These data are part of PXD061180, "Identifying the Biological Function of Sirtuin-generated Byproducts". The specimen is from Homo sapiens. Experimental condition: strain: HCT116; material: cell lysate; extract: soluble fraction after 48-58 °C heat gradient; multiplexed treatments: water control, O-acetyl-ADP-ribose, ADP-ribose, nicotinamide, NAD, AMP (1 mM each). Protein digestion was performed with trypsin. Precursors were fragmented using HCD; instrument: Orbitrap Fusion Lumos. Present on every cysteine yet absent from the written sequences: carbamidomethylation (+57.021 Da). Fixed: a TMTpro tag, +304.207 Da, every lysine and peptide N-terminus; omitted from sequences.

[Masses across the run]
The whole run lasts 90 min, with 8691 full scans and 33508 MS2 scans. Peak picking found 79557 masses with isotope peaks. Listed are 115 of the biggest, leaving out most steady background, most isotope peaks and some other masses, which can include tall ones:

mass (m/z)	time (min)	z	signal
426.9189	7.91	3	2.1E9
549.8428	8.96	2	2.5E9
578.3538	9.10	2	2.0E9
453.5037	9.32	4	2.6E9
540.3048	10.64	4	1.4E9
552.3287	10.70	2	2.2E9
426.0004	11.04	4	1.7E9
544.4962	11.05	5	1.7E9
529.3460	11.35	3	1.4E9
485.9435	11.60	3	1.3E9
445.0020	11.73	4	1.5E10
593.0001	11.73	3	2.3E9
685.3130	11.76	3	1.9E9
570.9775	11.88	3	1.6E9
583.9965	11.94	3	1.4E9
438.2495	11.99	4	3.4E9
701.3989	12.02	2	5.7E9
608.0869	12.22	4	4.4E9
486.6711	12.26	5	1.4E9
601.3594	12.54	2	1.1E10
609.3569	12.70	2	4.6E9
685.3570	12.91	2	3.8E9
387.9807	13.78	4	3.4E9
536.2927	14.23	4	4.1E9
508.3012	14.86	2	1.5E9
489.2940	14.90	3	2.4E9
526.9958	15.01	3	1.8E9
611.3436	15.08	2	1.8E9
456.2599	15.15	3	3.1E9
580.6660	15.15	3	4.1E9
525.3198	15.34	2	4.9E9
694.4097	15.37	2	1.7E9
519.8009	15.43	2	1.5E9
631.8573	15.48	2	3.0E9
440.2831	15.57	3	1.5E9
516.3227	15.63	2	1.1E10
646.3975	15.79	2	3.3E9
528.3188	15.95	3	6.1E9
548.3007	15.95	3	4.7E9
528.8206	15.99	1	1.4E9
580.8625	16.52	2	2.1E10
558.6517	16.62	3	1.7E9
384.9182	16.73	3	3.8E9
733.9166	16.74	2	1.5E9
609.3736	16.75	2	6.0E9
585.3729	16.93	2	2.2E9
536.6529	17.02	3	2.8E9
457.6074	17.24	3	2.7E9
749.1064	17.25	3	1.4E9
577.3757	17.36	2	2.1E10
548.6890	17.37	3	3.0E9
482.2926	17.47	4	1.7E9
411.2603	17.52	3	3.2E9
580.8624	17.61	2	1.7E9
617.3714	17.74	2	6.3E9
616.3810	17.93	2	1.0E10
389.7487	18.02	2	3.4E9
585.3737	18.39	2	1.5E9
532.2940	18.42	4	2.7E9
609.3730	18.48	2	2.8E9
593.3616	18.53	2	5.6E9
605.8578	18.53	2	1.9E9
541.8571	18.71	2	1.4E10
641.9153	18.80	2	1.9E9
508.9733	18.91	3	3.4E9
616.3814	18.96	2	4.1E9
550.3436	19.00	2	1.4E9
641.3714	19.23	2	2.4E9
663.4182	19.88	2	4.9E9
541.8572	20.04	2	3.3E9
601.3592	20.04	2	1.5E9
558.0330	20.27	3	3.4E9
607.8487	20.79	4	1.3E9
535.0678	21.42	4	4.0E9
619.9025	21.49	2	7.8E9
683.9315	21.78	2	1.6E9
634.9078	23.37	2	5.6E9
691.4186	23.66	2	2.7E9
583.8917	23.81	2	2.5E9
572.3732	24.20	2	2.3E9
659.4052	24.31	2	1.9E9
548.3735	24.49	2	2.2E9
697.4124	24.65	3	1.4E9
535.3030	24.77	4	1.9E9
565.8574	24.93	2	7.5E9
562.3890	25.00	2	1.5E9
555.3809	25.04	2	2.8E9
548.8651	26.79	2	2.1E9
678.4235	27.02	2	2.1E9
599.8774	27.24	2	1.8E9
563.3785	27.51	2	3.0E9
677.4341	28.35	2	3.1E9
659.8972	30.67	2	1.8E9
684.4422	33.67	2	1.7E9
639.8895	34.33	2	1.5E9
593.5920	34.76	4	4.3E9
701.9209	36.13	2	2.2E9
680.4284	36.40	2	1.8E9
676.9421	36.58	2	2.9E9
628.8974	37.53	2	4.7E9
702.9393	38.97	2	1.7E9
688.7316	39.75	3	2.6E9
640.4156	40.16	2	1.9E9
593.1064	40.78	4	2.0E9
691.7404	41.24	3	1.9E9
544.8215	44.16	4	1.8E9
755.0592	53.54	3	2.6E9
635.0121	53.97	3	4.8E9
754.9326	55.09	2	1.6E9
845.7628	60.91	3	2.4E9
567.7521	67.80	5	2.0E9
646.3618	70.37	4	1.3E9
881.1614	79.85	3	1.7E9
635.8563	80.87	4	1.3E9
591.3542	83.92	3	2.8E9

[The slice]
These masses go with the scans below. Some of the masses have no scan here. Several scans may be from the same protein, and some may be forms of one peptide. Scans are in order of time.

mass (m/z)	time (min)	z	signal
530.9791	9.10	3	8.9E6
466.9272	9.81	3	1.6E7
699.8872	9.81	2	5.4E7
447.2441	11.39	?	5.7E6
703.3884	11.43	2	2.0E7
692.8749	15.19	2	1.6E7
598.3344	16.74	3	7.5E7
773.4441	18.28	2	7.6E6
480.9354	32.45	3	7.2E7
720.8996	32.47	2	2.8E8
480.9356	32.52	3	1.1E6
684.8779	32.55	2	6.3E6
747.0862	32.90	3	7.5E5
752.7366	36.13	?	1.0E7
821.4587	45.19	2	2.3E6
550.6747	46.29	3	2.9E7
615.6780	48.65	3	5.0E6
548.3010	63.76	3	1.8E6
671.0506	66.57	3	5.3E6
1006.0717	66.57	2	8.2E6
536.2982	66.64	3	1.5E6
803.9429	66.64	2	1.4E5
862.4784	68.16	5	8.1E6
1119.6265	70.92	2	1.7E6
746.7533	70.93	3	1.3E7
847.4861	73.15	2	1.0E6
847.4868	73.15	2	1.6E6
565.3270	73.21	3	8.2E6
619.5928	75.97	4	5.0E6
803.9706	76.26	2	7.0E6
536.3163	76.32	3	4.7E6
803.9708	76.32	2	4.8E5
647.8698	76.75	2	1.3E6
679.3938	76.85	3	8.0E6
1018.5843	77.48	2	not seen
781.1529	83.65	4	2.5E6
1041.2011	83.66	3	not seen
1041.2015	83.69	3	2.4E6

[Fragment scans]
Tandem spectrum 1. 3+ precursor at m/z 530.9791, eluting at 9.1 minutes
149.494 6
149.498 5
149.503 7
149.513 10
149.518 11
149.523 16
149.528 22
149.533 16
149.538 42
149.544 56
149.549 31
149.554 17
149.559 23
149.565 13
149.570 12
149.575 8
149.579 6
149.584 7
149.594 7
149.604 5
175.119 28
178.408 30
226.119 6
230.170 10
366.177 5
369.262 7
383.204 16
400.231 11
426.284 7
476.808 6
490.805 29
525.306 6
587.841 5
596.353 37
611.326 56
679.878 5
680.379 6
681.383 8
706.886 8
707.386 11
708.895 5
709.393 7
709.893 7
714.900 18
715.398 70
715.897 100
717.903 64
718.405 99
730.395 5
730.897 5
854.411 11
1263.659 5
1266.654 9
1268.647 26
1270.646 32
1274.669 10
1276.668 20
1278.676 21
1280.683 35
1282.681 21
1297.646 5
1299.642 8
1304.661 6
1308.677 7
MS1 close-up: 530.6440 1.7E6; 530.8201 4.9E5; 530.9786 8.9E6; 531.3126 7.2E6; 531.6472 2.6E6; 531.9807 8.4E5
Top hit: KNEPNPQR
Estimated probability: 95%
Source protein: Beta-1,4-galactosyltransferase 1 (B4GALT1, P15291)
Ions assigned: 175.12 y1, 369.26 b1(2+), 383.20 y3-NH3, 400.23 y3, 426.28 b2(2+), 490.81 b3(2+), 525.31 precursor-NH3(3+), 587.84 b5-NH3(2+), 596.35 b5(2+), 611.33 y5, 854.41 y7

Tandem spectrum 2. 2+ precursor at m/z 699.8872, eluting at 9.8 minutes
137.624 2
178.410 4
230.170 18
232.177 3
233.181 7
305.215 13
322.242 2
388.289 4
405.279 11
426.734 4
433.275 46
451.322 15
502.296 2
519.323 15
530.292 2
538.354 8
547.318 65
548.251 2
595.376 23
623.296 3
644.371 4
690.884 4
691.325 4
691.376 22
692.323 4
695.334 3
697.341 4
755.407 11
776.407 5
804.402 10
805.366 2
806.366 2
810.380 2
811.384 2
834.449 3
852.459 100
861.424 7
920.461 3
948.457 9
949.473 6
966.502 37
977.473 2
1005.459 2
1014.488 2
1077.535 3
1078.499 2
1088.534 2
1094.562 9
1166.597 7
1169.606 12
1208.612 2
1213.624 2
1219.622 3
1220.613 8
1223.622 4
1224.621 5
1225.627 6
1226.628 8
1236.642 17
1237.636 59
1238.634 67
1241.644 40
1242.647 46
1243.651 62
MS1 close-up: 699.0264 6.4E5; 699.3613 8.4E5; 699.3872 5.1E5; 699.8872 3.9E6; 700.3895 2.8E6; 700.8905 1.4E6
Top hit: QNPCGSK
Estimated probability: 99%
Source protein: Cyclin-dependent kinase inhibitor 1 (CDKN1A, P38936)
Ions assigned: 305.22 whole tag, 405.28 a1, 426.73 y5(2+), 433.28 b1, 451.32 y1, 519.32 a2, 530.29 b2-NH3, 538.35 y2, 547.32 b2, 595.38 y3, 644.37 b3, 690.88 precursor-H2O(2+), 691.38 precursor-NH3(2+), 755.41 y4, 776.41 a4, 804.40 b4, 834.45 y5-H2O, 852.46 y5, 861.42 b5, 920.46 a6, 948.46 b6, 949.47 y6-NH3, 966.50 y6

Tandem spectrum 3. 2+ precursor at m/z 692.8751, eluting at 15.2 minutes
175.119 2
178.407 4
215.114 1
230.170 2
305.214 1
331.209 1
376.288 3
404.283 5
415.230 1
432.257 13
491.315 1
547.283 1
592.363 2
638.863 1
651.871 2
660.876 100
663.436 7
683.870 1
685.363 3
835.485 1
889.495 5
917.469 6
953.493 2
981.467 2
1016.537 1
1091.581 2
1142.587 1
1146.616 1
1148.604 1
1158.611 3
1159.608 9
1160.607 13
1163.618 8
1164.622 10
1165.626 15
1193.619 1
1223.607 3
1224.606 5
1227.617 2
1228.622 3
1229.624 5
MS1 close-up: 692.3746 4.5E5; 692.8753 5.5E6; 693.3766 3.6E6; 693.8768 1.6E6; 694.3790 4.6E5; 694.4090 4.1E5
Top hit: VSTVM(+15.99)DTVGR
Estimated probability: 90%
Source protein: Complex I assembly factor ACAD9, mitochondrial (ACAD9, Q9H845)
Ions assigned: 175.12 y1, 215.11 y2-NH3, 305.21 whole tag, 331.21 y3, 376.29 a1, 404.28 b1, 415.23 y4-NH3, 432.26 y4, 491.32 b2, 547.28 y5, 592.36 b3, 660.88 precursor-CH4SO(2+), 683.87 precursor-H2O(2+), 889.50 b6-CH4SO, 917.47 y9-CH4SO, 953.49 b6, 981.47 y9

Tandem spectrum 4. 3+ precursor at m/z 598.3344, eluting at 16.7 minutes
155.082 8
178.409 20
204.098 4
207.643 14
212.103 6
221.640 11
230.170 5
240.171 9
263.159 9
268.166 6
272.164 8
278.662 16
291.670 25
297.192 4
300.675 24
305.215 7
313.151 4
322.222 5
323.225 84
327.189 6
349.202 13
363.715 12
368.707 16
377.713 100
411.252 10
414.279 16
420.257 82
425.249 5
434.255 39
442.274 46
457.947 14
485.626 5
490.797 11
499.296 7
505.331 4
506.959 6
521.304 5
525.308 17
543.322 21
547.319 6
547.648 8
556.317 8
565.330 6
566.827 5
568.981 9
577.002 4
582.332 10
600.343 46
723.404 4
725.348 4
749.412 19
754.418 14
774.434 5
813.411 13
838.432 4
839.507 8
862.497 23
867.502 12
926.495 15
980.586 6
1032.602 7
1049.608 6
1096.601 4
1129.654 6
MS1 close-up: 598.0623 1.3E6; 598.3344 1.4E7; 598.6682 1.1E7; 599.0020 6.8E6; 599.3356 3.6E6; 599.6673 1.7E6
Top hit: unassigned

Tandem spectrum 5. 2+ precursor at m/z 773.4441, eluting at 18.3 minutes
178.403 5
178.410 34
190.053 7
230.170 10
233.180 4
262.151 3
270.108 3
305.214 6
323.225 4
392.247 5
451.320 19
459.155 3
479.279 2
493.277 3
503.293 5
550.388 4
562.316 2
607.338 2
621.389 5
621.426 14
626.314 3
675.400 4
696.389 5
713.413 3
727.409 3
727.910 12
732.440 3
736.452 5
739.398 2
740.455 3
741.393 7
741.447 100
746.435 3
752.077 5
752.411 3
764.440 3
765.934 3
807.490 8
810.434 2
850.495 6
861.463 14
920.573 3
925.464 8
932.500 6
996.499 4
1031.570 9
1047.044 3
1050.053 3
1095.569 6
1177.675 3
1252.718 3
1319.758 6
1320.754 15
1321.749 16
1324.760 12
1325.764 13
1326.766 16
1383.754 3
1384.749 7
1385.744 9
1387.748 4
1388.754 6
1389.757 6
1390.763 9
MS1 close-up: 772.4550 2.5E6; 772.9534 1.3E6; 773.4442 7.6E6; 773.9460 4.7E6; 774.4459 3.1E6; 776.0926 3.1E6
Top hit: SSM(+15.99)IADAVK
Estimated probability: 99%
Source protein: Isocitrate dehydrogenase [NAD] subunit beta, mitochondrial (IDH3B, O43837)
Ions assigned: 305.21 whole tag, 392.25 b1, 451.32 y1, 479.28 b2, 550.39 y2, 562.32 b3-CH4SO, 621.43 y3, 626.31 b3, 675.40 b4-CH4SO, 736.45 y4, 739.40 b4, 741.45 precursor-CH4SO(2+), 746.44 b5-CH4SO, 764.44 precursor-H2O(2+), 807.49 y5, 810.43 b5, 861.46 b6-CH4SO, 920.57 y6, 925.46 b6, 932.50 b7-CH4SO, 996.50 b7, 1031.57 b8-CH4SO, 1095.57 b8

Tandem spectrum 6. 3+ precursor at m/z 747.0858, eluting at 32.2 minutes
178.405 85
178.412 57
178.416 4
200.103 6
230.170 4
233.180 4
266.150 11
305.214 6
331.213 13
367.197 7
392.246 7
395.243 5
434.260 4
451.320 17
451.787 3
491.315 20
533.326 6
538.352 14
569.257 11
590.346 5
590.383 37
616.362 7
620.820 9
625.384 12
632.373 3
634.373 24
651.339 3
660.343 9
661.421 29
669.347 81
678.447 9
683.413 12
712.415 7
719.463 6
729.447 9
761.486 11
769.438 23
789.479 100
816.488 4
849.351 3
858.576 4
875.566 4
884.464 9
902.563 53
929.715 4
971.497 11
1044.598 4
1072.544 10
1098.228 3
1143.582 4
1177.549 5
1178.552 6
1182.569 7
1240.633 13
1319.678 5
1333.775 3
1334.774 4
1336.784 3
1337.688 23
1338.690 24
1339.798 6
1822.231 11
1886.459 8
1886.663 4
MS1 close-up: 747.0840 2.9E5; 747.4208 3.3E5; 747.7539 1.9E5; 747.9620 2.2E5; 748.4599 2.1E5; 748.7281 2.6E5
Top hit: SVVAQIPPATSN(+0.98)GSSSK
Estimated probability: 99%
Source protein: Serine/threonine-protein phosphatase 4 regulatory subunit 3B (PPP4R3B, Q5MIZ7)
Ions assigned: 200.10 int AQ, 266.15 int PPA, 305.21 whole tag, 367.20 int PPAT, 392.25 b1, 451.32 y1, 491.32 b2, 538.35 y2, 569.26 int PPATSN(+0.98), 590.38 b3, 620.82 y10(2+), 625.38 y3, 660.34 y11-H2O(2+), 661.42 b4, 669.35 y11(2+), 712.42 y4, 761.49 a5, 769.44 y5, 789.48 b5, 884.46 y6, 902.56 b6, 971.50 y7, 1072.54 y8, 1143.58 y9, 1240.63 y10, 1319.68 y11-H2O, 1337.69 y11, 1338.69 y11 M+1

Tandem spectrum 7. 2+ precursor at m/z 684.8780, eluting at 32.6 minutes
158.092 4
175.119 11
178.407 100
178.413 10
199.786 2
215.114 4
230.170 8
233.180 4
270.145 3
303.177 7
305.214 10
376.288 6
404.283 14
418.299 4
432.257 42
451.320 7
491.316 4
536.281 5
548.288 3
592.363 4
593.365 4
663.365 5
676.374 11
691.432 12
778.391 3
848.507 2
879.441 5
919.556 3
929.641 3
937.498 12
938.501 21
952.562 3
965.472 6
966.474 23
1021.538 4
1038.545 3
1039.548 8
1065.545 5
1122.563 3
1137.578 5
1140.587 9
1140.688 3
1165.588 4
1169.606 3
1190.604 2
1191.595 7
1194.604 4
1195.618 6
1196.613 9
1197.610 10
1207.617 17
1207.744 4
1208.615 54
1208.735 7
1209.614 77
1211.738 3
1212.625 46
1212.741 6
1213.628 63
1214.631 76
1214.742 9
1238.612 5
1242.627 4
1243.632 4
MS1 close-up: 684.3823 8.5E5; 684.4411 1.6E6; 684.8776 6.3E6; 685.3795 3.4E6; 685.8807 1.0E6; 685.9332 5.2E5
Compared with scan 3, this peptide measures about 15.99 Da lighter. Recurring here: that scan's b1, b2, b3, y1 and y4. Shifted by that mass: that scan's b6 to 937.50, y9 to 965.47.
Top hit: VSTVMDTVGR
Estimated probability: 99%
Source protein: Complex I assembly factor ACAD9, mitochondrial (ACAD9, Q9H845)
Ions assigned: 158.09 y1-NH3, 175.12 y1, 215.11 y2-NH3, 305.21 whole tag, 376.29 a1, 404.28 b1, 432.26 y4, 491.32 b2, 592.36 b3, 691.43 b4, 937.50 b6, 965.47 y9, 1038.55 b7

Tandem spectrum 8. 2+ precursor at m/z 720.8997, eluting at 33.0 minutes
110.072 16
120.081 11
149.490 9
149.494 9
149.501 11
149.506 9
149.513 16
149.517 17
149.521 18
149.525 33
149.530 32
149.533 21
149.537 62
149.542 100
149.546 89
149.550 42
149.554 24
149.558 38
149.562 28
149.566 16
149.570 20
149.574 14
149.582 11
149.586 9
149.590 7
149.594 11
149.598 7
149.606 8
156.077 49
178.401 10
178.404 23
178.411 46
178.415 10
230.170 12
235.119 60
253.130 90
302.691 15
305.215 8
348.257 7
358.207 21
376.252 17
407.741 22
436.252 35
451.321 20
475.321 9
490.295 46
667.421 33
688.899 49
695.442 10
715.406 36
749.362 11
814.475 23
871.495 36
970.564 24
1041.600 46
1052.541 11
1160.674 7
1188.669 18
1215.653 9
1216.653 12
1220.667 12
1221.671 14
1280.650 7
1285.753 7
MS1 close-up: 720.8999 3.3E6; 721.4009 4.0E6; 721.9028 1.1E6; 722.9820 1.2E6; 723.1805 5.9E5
Top hit: ANPQVGVAFPH
Estimated probability: 99%
Source protein: X-ray repair cross-complementing protein 5 (XRCC5, P13010)
Ions assigned: 110.07 immonium H, 120.08 immonium F, 156.08 y1, 235.12 y2-H2O, 253.13 y2, 305.22 whole tag, 348.26 a1, 376.25 b1, 490.30 b2, 715.41 b4, 814.48 b5, 871.50 b6, 970.56 b7, 1041.60 b8, 1160.67 a9, 1188.67 b9

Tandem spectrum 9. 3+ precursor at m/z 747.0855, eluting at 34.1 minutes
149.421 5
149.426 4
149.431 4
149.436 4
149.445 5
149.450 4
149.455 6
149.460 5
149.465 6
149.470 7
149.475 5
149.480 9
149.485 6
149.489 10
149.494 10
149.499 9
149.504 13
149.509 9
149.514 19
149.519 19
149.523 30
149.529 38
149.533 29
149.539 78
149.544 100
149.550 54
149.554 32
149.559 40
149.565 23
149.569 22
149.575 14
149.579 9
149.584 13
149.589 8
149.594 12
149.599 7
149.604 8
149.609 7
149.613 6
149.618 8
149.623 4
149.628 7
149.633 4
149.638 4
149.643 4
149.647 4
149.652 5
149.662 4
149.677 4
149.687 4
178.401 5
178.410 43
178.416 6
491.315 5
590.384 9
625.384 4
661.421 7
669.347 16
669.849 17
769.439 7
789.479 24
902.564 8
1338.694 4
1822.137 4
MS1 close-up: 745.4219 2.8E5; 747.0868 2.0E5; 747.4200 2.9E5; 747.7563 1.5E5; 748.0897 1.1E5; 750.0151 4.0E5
The same precursor as scan 6, but 2 min later. Shared peaks include scan 6's b2, b3, b4, b5, b6, y3, y5 and y11(2+).
Top hit: SVVAQIPPATSN(+0.98)GSSSK
Estimated probability: 65%
Source protein: Serine/threonine-protein phosphatase 4 regulatory subunit 3B (PPP4R3B, Q5MIZ7), if the peptide is right
Ions assigned: 491.32 b2, 590.38 b3, 625.38 y3, 661.42 b4, 669.35 y11(2+), 669.85 y11(2+) M+1, 769.44 y5, 789.48 b5, 902.56 b6

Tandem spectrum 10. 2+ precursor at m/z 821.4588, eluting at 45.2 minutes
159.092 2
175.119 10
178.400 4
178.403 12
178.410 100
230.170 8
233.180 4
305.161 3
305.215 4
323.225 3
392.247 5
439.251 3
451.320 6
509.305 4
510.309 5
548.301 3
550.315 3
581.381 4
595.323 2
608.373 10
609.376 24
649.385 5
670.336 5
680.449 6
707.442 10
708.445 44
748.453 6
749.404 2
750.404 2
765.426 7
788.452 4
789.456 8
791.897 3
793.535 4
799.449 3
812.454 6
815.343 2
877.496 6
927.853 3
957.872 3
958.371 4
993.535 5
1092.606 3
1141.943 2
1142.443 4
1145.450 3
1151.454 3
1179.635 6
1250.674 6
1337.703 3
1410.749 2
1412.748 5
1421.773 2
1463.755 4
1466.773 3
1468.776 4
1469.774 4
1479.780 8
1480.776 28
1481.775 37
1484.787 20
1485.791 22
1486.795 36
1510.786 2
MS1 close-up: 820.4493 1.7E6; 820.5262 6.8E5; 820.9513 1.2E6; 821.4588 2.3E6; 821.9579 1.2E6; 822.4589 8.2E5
Top hit: SASVVETQTLFR
Estimated probability: 90%
Source protein: Protein Aster-A (GRAMD1A, Q96CP6)
Ions assigned: 175.12 y1, 305.16 y2-NH3, 305.22 whole tag, 392.25 b1, 550.32 b3, 649.39 b4, 748.45 b5, 765.43 y6, 812.45 precursor-H2O(2+), 877.50 b6, 993.54 y8, 1092.61 y9, 1179.64 y10, 1250.67 y11

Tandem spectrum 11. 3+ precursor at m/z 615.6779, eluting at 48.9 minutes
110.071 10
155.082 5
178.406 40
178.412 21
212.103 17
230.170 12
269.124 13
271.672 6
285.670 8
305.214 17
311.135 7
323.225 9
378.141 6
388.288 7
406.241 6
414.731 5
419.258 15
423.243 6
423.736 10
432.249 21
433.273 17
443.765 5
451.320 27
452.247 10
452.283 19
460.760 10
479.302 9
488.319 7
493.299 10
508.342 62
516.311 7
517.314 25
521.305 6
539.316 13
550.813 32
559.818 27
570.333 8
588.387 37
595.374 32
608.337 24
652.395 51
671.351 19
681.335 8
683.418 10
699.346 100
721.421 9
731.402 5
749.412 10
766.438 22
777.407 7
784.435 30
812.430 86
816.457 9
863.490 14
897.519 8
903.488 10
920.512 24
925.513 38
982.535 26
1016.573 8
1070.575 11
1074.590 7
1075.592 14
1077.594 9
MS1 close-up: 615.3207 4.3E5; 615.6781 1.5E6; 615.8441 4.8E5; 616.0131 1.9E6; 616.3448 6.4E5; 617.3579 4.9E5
Top hit: FSCIIGPNGSGK
Estimated probability: 99%
Source protein: Structural maintenance of chromosomes protein 4 (SMC4, Q9NTJ3)
Ions assigned: 155.08 int GP, 212.10 int PN, 269.12 int GPN, 305.21 whole tag, 423.24 y6-H2O(2+), 423.74 y6-NH3(2+), 432.25 y6(2+), 451.32 y1, 452.25 y7-NH3(2+), 452.28 b1, 460.76 y7(2+), 508.34 y2, 521.31 b2-H2O, 539.32 b2, 595.37 y3, 652.40 y4, 671.35 a3, 681.34 b3-H2O, 699.35 b3, 749.41 y5-NH3, 766.44 y5, 784.44 a4, 812.43 b4, 863.49 y6, 897.52 a5, 903.49 y7-NH3, 920.51 y7, 925.51 b5, 982.54 b6, 1016.57 y8-NH3

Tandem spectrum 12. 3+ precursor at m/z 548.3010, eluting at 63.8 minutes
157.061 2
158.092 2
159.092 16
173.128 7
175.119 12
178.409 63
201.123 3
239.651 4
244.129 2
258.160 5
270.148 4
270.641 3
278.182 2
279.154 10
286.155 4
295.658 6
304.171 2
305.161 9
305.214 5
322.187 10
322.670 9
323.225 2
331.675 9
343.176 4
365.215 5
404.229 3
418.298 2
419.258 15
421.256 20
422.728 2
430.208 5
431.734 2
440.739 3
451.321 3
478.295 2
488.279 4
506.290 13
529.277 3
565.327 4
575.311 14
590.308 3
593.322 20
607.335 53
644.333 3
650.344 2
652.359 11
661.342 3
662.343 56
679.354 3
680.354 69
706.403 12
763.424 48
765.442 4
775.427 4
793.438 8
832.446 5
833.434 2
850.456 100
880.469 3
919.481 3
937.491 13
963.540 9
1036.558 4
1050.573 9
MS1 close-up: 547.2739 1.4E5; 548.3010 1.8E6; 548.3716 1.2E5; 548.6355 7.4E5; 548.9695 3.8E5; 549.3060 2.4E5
Top hit: NSSSISGVWVFR
Estimated probability: 99%
Source protein: Elongation factor 1-gamma (EEF1G, P26641)
Ions assigned: 158.09 y1-NH3, 159.09 immonium W, 173.13 int SI-CO, 175.12 y1, 201.12 int SI, 244.13 int SGV, 258.16 int VW-CO, 286.16 int VW, 295.66 y4-NH3(2+), 304.17 y4(2+), 305.16 y2-NH3, 305.21 whole tag, 322.19 y2, 343.18 int GVW, 404.23 y3-NH3, 419.26 b1, 421.26 y3, 430.21 int SGVW, 478.30 a2, 488.28 b2-H2O, 506.29 b2, 565.33 a3, 575.31 b3-H2O, 590.31 y4-NH3, 593.32 b3, 607.34 y4, 652.36 a4, 662.34 b4-H2O, 680.35 b4, 706.40 y5, 763.42 y6, 765.44 a5, 775.43 b5-H2O, 793.44 b5, 832.45 y7-H2O, 833.43 y7-NH3, 850.46 y7, 880.47 b6, 919.48 b7-H2O, 937.49 b7, 963.54 y8, 1036.56 b8, 1050.57 y9

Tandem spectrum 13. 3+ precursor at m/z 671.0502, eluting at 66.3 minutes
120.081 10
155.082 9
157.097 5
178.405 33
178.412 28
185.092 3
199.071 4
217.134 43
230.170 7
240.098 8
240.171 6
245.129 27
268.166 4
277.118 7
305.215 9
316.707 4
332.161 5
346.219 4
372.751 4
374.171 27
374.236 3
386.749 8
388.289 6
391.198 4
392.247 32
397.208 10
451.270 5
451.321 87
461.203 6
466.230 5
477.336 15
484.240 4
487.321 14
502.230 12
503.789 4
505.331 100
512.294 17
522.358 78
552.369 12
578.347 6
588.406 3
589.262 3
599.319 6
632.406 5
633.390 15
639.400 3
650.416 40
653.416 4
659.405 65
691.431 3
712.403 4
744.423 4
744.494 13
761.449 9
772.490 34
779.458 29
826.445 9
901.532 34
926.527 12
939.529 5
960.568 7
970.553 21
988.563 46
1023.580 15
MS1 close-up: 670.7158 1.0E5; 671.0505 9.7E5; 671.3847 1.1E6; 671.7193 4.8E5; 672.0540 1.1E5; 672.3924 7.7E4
Top hit: SIPGIESPFEQAK
Estimated probability: 99%
Source protein: X-ray repair cross-complementing protein 5 (XRCC5, P13010)
Ions assigned: 120.08 immonium F, 155.08 int PG, 157.10 int SP-CO, 185.09 int SP, 217.13 int PF-CO, 245.13 int PF, 268.17 int IPG, 277.12 int FE, 305.22 whole tag, 332.16 int SPF, 374.17 int PFE, 392.25 b1, 397.21 int PGIE, 451.32 y1, 461.20 int ESPF, 477.34 a2, 484.24 int PGIES, 487.32 b2-H2O, 502.23 int PFEQ, 505.33 b2, 512.29 y6(2+), 522.36 y2, 632.41 y3-H2O, 633.39 y3-NH3, 650.42 y3, 659.41 b4, 744.49 a5, 761.45 y4-H2O, 772.49 b5, 779.46 y4, 901.53 b6, 926.53 y5, 960.57 a7, 970.55 b7-H2O, 988.56 b7, 1023.58 y6

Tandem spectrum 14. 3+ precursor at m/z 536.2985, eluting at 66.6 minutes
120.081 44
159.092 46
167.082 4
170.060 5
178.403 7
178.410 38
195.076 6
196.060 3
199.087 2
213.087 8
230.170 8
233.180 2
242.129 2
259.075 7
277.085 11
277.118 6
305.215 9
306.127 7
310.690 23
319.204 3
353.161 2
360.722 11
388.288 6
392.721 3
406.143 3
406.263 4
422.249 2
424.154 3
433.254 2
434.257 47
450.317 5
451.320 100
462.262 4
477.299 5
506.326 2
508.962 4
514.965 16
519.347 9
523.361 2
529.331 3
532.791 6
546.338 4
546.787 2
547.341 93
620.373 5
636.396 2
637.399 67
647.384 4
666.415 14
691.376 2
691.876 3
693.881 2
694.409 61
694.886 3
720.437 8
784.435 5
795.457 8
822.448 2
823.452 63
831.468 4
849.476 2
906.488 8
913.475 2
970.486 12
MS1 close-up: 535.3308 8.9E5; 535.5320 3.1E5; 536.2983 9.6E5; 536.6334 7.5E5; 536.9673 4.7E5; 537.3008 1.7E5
Top hit: ELFEM(+15.99)WK
Estimated probability: 99%
Source protein: Large ribosomal subunit protein mL44 (MRPL44, Q9H9J2)
Ions assigned: 120.08 immonium F, 159.09 immonium W, 259.08 int EM(+15.99)-H2O, 277.09 int EM(+15.99), 277.12 int FE, 305.22 whole tag, 310.69 y2-NH3(2+), 319.20 y2(2+), 360.72 y3-CH4SO(2+), 392.72 y3(2+), 406.14 int FEM(+15.99)-H2O, 406.26 a1, 424.15 int FEM(+15.99), 434.26 b1, 451.32 y1, 514.97 precursor-CH4SO(3+), 519.35 a2, 529.33 b2-H2O, 547.34 b2, 620.37 y2-NH3, 637.40 y2, 666.42 a3, 694.41 b3, 720.44 y3-CH4SO, 784.44 y3, 795.46 a4, 823.45 b4, 849.48 y4-CH4SO, 906.49 b5-CH4SO, 913.48 y4, 970.49 b5

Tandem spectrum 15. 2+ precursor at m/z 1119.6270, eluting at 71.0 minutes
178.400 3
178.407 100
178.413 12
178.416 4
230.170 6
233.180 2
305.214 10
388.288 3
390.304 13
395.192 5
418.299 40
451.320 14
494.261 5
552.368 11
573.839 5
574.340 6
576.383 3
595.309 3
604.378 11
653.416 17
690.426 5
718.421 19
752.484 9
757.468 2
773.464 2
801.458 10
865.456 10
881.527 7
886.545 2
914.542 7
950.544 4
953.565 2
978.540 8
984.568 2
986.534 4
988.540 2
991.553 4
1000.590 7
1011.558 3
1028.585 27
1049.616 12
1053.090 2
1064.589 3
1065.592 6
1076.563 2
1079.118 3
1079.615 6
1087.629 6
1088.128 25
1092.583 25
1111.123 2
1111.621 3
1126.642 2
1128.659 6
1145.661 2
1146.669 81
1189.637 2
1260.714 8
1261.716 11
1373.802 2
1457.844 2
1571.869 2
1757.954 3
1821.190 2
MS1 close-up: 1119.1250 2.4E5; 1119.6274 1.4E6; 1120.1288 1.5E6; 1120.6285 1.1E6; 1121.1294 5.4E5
Top hit: IWNM(+15.99)LNPPAEVTTK
Estimated probability: 99%
Source protein: X-ray repair cross-complementing protein 5 (XRCC5, P13010)
Ions assigned: 305.21 whole tag, 390.30 a1, 395.19 int PPAE, 418.30 b1, 451.32 y1, 494.26 int PPAEV, 552.37 y2, 573.84 y8(2+), 574.34 y8(2+) M+1, 576.38 a2, 595.31 int PPAEVT, 604.38 b2, 653.42 y3, 690.43 a3, 718.42 b3, 752.48 y4, 801.46 b4-CH4SO, 865.46 b4, 881.53 y5, 914.54 b5-CH4SO, 950.54 a5, 978.54 b5, 1028.59 b6-CH4SO, 1049.62 y7, 1064.59 a6, 1087.63 precursor-CH4SO(2+), 1092.58 b6, 1111.12 precursor-NH3(2+), 1111.62 precursor-NH3(2+) M+1, 1128.66 y8-H2O, 1146.67 y8, 1189.64 b7, 1260.71 y9, 1261.72 y9 M+1, 1373.80 y10

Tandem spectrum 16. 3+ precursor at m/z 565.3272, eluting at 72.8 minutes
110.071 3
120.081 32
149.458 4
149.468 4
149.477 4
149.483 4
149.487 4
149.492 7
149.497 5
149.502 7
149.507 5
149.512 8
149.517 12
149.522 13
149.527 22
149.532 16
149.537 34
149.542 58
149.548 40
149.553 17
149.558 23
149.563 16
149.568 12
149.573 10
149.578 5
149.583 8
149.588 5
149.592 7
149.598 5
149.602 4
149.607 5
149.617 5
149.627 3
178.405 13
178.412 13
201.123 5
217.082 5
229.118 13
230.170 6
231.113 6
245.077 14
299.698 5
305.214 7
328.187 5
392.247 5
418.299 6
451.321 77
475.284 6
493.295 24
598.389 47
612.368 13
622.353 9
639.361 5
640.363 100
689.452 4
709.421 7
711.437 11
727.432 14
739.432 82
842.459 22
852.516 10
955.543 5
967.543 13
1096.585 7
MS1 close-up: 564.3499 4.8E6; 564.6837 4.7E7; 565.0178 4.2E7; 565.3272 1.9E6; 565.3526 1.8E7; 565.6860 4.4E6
Top hit: STFVLDEFK
Estimated probability: 99%
Source protein: Elongation factor 1-gamma (EEF1G, P26641)
Ions assigned: 120.08 immonium F, 201.12 int LD-CO, 217.08 int DE-CO, 229.12 int LD, 245.08 int DE, 299.70 y2(2+), 305.21 whole tag, 328.19 int VLD, 392.25 b1, 451.32 y1, 475.28 b2-H2O, 493.30 b2, 598.39 y2, 612.37 a3, 622.35 b3-H2O, 640.36 b3, 709.42 y3-H2O, 711.44 a4, 727.43 y3, 739.43 b4, 842.46 y4, 852.52 b5, 955.54 y5, 967.54 b6, 1096.59 b7

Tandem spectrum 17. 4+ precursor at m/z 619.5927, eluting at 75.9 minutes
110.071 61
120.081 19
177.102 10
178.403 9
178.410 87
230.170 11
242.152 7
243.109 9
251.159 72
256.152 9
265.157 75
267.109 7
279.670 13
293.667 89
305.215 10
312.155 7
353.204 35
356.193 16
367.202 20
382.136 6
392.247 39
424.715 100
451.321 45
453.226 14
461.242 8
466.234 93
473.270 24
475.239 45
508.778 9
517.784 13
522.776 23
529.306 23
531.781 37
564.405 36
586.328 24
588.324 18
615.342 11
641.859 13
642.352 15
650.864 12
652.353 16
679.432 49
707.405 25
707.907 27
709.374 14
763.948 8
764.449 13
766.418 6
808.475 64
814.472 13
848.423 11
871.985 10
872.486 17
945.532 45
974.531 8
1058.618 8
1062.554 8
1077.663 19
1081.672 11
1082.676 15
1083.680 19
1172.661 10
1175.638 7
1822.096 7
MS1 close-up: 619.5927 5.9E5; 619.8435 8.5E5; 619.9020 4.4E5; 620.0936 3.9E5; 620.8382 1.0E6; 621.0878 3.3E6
Top hit: SHGFDTLLQNLHEDLK
Estimated probability: 99%
Source protein: Tumor necrosis factor alpha-induced protein 2 (TNFAIP2, Q03169)
Ions assigned: 110.07 immonium H, 120.08 immonium F, 242.15 int LQ, 243.11 int QN, 256.15 b2-H2O(2+), 265.16 b2(2+), 267.11 int HE, 293.67 b3(2+), 305.22 whole tag, 356.19 int LQN, 367.20 b4(2+), 382.14 int HED, 392.25 b1, 424.72 b5(2+), 451.32 y1, 466.23 b6-H2O(2+), 473.27 y5(2+), 475.24 b6(2+), 522.78 b7-H2O(2+), 529.31 b2, 531.78 b7(2+), 564.41 y2, 586.33 b3, 588.32 b8(2+), 615.34 precursor-NH3(4+), 641.86 y8-H2O(2+), 642.35 y8-NH3(2+), 650.86 y8(2+), 652.35 b9(2+), 679.43 y3, 707.41 y9(2+), 707.91 y9(2+) M+1, 709.37 b10(2+), 763.95 y10(2+), 764.45 y10(2+) M+1, 808.48 y4, 814.47 y11(2+), 848.42 b5, 871.99 y12(2+), 872.49 y12(2+) M+1, 945.53 y5, 1058.62 y6, 1062.55 b7, 1172.66 y7, 1175.64 b8

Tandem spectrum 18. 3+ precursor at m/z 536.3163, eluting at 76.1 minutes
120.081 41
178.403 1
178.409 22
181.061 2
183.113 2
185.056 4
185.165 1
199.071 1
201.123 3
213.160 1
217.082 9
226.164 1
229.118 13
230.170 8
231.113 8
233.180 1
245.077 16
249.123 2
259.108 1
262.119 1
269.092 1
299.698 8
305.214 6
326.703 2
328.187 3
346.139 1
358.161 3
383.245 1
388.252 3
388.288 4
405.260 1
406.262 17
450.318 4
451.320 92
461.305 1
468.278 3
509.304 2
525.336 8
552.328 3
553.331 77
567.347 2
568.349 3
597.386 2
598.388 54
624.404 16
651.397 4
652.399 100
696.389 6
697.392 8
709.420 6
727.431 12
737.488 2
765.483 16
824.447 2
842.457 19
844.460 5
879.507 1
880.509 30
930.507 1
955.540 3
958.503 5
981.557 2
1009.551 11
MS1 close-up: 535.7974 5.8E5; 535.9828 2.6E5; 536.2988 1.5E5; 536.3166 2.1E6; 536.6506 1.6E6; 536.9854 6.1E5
Relative to scan 16, the neutral mass is about 87.03 Da lighter. Recurring here: scan 16's y1, y2, y2(2+), y3, y4 and y5. Shifted by that mass: scan 16's b2 to 406.26 (b1 here), b3 to 553.33 (b2 here), b4 to 652.40 (b3 here), b5 to 765.48 (b4 here), b6 to 880.51 (b5 here).
Top hit: TFVLDEFK
Estimated probability: 99%
Source protein: Elongation factor 1-gamma (EEF1G, P26641)
Ions assigned: 120.08 immonium F, 185.17 int VL-CO, 201.12 int LD-CO, 213.16 int VL, 217.08 int DE-CO, 226.16 y1(2+), 229.12 int LD, 245.08 int DE, 299.70 y2(2+), 305.21 whole tag, 328.19 int VLD, 358.16 int LDE, 406.26 b1, 451.32 y1, 525.34 a2, 553.33 b2, 598.39 y2, 624.40 a3, 652.40 b3, 709.42 y3-H2O, 727.43 y3, 737.49 a4, 765.48 b4, 824.45 y4-H2O, 842.46 y4, 880.51 b5, 955.54 y5, 981.56 a6, 1009.55 b6

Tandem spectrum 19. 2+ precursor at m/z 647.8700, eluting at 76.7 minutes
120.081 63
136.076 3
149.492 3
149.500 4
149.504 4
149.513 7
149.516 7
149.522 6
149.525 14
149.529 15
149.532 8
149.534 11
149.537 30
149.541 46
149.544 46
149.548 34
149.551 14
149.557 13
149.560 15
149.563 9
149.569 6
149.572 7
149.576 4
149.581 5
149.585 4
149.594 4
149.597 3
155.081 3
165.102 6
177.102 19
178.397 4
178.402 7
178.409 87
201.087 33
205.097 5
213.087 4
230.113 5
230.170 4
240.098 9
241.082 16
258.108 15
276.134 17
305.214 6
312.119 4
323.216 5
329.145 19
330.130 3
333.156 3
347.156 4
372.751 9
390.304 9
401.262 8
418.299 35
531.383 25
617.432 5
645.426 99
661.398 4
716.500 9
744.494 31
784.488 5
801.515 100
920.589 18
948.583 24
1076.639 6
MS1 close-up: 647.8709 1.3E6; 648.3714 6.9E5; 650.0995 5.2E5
Top hit: LLNVGFQEA
Estimated probability: 99%
Source protein: Beta-1,4-galactosyltransferase 1 (B4GALT1, P15291)
Ions assigned: 120.08 immonium F, 177.10 int GF-CO, 201.09 y2-H2O, 205.10 int GF, 230.11 int QE-CO, 240.10 int QE-H2O, 258.11 int QE, 276.13 int FQ, 305.21 whole tag, 329.15 y3-H2O, 330.13 y3-NH3, 333.16 int GFQ, 347.16 y3, 390.30 a1, 418.30 b1, 531.38 b2, 617.43 a3, 645.43 b3, 716.50 a4, 744.49 b4, 784.49 b5-NH3, 801.52 b5, 920.59 a6, 948.58 b6, 1076.64 b7

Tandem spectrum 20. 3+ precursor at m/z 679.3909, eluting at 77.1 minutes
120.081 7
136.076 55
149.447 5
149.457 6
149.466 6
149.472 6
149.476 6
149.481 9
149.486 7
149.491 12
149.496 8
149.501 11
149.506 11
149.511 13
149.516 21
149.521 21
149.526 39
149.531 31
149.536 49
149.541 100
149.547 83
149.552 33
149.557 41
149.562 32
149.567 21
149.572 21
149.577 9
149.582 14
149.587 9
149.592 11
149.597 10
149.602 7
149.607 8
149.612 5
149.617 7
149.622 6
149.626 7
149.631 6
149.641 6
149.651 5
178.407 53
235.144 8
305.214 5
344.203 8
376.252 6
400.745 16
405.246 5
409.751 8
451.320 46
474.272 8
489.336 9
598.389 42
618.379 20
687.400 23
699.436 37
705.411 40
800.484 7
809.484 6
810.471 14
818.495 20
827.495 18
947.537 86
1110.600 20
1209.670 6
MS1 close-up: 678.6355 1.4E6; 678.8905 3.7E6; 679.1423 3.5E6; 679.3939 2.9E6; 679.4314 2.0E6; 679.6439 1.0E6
Top hit: ALESIEYVQTFK
Estimated probability: 99%
Source protein: Serine/threonine-protein phosphatase 4 regulatory subunit 3B (PPP4R3B, Q5MIZ7)
Ions assigned: 120.08 immonium F, 136.08 immonium Y, 305.21 whole tag, 376.25 b1, 405.25 y4-H2O(2+), 451.32 y1, 489.34 b2, 598.39 y2, 618.38 b3, 687.40 b4-H2O, 699.44 y3, 705.41 b4, 800.48 b5-H2O, 809.48 y4-H2O, 810.47 y4-NH3, 818.50 b5, 827.50 y4, 947.54 b6, 1110.60 b7, 1209.67 b8

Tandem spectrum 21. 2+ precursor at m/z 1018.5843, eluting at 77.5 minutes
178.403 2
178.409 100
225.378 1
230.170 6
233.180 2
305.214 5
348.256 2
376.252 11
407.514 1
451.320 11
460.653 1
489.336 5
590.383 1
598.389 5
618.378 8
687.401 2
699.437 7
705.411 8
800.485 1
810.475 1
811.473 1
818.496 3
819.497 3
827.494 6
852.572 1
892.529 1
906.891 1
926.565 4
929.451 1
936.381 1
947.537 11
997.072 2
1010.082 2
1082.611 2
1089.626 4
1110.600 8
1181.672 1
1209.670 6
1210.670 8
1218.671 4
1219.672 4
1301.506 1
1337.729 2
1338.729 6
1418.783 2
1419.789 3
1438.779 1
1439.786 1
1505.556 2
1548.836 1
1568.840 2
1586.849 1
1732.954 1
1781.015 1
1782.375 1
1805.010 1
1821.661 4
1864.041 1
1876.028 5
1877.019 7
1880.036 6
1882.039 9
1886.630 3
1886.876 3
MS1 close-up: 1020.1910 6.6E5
The same neutral mass as scan 20, at another charge and at about the same time. The peaks in common include that scan's b5, b6, b7, b8, y1, y2, y3 and y4.
Top hit: ALESIEYVQTFK
Estimated probability: 99%
Source protein: Serine/threonine-protein phosphatase 4 regulatory subunit 3B (PPP4R3B, Q5MIZ7)
Ions assigned: 305.21 whole tag, 348.26 a1, 376.25 b1, 451.32 y1, 489.34 b2, 590.38 a3, 598.39 y2, 618.38 b3, 687.40 b4-H2O, 699.44 y3, 705.41 b4, 800.49 b5-H2O, 810.48 y4-NH3, 818.50 b5, 819.50 b5 M+1, 827.49 y4, 926.57 y5, 947.54 b6, 1082.61 a7, 1089.63 y6, 1110.60 b7, 1181.67 a8, 1209.67 b8, 1210.67 b8 M+1, 1218.67 y7, 1219.67 y7 M+1, 1337.73 b9, 1418.78 y9, 1438.78 b10, 1439.79 b10 M+1

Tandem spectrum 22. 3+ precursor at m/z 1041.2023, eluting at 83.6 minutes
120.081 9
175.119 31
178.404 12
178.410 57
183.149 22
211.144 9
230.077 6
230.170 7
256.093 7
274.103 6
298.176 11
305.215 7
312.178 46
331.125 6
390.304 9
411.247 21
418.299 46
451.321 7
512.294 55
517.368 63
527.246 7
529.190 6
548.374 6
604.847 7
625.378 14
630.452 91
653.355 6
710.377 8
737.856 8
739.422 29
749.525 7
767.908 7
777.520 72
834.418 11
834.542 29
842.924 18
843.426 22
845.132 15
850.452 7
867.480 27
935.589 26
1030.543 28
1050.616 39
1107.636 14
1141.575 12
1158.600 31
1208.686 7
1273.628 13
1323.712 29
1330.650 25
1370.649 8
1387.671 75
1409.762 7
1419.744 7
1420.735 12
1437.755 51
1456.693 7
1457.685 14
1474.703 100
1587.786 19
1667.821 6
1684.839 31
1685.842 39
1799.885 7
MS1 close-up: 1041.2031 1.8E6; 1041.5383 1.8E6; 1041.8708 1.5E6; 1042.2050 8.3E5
Top hit: LVLFGTDGTDNPLSGGDQYQNITVHR
Estimated probability: 99%
Source protein: X-ray repair cross-complementing protein 5 (XRCC5, P13010)
Ions assigned: 120.08 immonium F, 175.12 y1, 183.15 int PL-CO, 211.14 int PL, 230.08 int DN, 256.09 int GTD-H2O, 274.10 int GTD, 298.18 int PLS, 305.22 whole tag, 312.18 y2, 331.13 int TDN, 390.30 a1, 411.25 y3, 418.30 b1, 512.29 y4, 517.37 b2, 527.25 int PLSGGD, 625.38 y5, 630.45 b3, 737.86 y13(2+), 739.42 y6, 749.53 a4, 777.52 b4, 834.42 y15-NH3(2+), 834.54 b5, 842.92 y15(2+), 843.43 y15(2+) M+1, 850.45 y7-NH3, 867.48 y7, 935.59 b6, 1030.54 y8, 1050.62 b7, 1107.64 b8, 1141.58 y9-NH3, 1158.60 y9, 1208.69 b9, 1273.63 y10, 1323.71 b10, 1330.65 y11, 1370.65 y12-NH3, 1387.67 y12, 1409.76 a11, 1419.74 b11-H2O, 1420.74 b11-NH3, 1437.76 b11, 1456.69 y13-H2O, 1457.69 y13-NH3, 1474.70 y13, 1587.79 y14, 1667.82 y15-NH3, 1684.84 y15, 1685.84 y15 M+1

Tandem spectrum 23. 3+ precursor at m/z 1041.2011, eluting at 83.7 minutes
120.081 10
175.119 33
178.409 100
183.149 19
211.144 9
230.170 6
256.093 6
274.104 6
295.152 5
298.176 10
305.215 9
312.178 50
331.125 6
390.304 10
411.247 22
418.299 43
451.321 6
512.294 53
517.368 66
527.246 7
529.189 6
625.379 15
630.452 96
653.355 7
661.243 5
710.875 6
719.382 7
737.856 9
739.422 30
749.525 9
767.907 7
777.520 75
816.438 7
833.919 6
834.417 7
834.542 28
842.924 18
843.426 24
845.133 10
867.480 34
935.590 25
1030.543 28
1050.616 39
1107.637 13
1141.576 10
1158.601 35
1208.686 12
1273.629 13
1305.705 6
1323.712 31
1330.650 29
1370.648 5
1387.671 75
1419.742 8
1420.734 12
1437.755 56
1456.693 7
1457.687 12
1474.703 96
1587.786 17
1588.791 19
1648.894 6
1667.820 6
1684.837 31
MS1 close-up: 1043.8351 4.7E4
The same precursor as scan 22 and at about the same time. The peaks in common include scan 22's y10, y11, y12, y13, y13(2+), y14, y15 and y15(2+).
Top hit: LVLFGTDGTDNPLSGGDQYQNITVHR
Estimated probability: 99%
Source protein: X-ray repair cross-complementing protein 5 (XRCC5, P13010)
Ions assigned: 120.08 immonium F, 175.12 y1, 183.15 int PL-CO, 211.14 int PL, 256.09 int GTD-H2O, 274.10 int GTD, 295.15 y2-NH3, 298.18 int PLS, 305.22 whole tag, 312.18 y2, 331.13 int TDN, 390.30 a1, 411.25 y3, 418.30 b1, 512.29 y4, 517.37 b2, 527.25 int PLSGGD, 625.38 y5, 630.45 b3, 737.86 y13(2+), 739.42 y6, 749.53 a4, 777.52 b4, 833.92 y15-H2O(2+), 834.42 y15-NH3(2+), 834.54 b5, 842.92 y15(2+), 843.43 y15(2+) M+1, 867.48 y7, 935.59 b6, 1030.54 y8, 1050.62 b7, 1107.64 b8, 1141.58 y9-NH3, 1158.60 y9, 1208.69 b9, 1273.63 y10, 1305.71 b10-H2O, 1323.71 b10, 1330.65 y11, 1370.65 y12-NH3, 1387.67 y12, 1419.74 b11-H2O, 1420.73 b11-NH3, 1437.76 b11, 1456.69 y13-H2O, 1457.69 y13-NH3, 1474.70 y13, 1587.79 y14, 1588.79 y14 M+1, 1667.82 y15-NH3, 1684.84 y15

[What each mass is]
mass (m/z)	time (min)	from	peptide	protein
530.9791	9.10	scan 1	KNEPNPQR	B4GALT1
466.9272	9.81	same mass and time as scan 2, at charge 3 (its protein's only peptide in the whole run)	QNPCGSK	CDKN1A (rests on one peptide)
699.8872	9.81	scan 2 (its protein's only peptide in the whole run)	QNPCGSK	CDKN1A (rests on one peptide)
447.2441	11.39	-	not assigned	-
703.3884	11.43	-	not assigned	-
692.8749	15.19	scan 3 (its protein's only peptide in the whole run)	VSTVM(+15.99)DTVGR	ACAD9 (rests on one peptide)
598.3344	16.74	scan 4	not assigned	-
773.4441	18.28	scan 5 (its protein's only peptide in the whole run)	SSM(+15.99)IADAVK	IDH3B (rests on one peptide)
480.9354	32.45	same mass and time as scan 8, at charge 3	ANPQVGVAFPH	XRCC5
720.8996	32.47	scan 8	ANPQVGVAFPH	XRCC5
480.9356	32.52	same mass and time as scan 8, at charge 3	ANPQVGVAFPH	XRCC5
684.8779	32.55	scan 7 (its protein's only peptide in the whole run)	VSTVMDTVGR	ACAD9 (rests on one peptide)
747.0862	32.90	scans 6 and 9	SVVAQIPPATSN(+0.98)GSSSK	PPP4R3B
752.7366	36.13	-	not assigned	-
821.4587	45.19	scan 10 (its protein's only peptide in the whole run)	SASVVETQTLFR	GRAMD1A (rests on one peptide)
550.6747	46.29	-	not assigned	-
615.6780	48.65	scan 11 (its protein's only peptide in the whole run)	FSCIIGPNGSGK	SMC4 (rests on one peptide)
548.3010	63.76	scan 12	NSSSISGVWVFR	EEF1G
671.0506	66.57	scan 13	SIPGIESPFEQAK	XRCC5
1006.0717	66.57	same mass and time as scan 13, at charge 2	SIPGIESPFEQAK	XRCC5
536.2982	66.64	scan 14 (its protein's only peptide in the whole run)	ELFEM(+15.99)WK	MRPL44 (rests on one peptide)
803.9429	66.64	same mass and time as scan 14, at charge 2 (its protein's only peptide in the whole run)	ELFEM(+15.99)WK	MRPL44 (rests on one peptide)
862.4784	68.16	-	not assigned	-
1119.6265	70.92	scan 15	IWNM(+15.99)LNPPAEVTTK	XRCC5
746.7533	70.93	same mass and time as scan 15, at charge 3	IWNM(+15.99)LNPPAEVTTK	XRCC5
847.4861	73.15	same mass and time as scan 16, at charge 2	STFVLDEFK	EEF1G
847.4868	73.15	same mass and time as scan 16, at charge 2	STFVLDEFK	EEF1G
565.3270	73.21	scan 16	STFVLDEFK	EEF1G
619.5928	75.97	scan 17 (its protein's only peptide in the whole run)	SHGFDTLLQNLHEDLK	TNFAIP2 (rests on one peptide)
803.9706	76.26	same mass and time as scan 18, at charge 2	TFVLDEFK	EEF1G
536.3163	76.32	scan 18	TFVLDEFK	EEF1G
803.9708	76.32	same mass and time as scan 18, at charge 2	TFVLDEFK	EEF1G
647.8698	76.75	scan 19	LLNVGFQEA	B4GALT1
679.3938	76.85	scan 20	ALESIEYVQTFK	PPP4R3B
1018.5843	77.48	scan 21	ALESIEYVQTFK	PPP4R3B
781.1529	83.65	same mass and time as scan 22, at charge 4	LVLFGTDGTDNPLSGGDQYQNITVHR	XRCC5
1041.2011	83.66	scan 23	LVLFGTDGTDNPLSGGDQYQNITVHR	XRCC5
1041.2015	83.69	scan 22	LVLFGTDGTDNPLSGGDQYQNITVHR	XRCC5

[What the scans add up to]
- Scans 1 and 19: 2 peptides of Beta-1,4-galactosyltransferase 1 (B4GALT1, P15291). These scans cover residues 227-235 and 348-355 of its 398 residues.
- Scans 6, 20 and 21: 2 peptides of Serine/threonine-protein phosphatase 4 regulatory subunit 3B (PPP4R3B, Q5MIZ7). These scans cover residues 662-673 and 790-806 of its 849 residues. Scan 9 may belong here too.
- Scans 8, 13, 15, 22 and 23: 4 peptides of X-ray repair cross-complementing protein 5 (XRCC5, P13010). These scans cover residues 23-35, 56-81, 401-411 and 512-525 of its 732 residues.
- Scans 12, 16 and 18: 3 peptides of Elongation factor 1-gamma (EEF1G, P26641). These scans cover residues 286-294 and 367-378 of its 437 residues.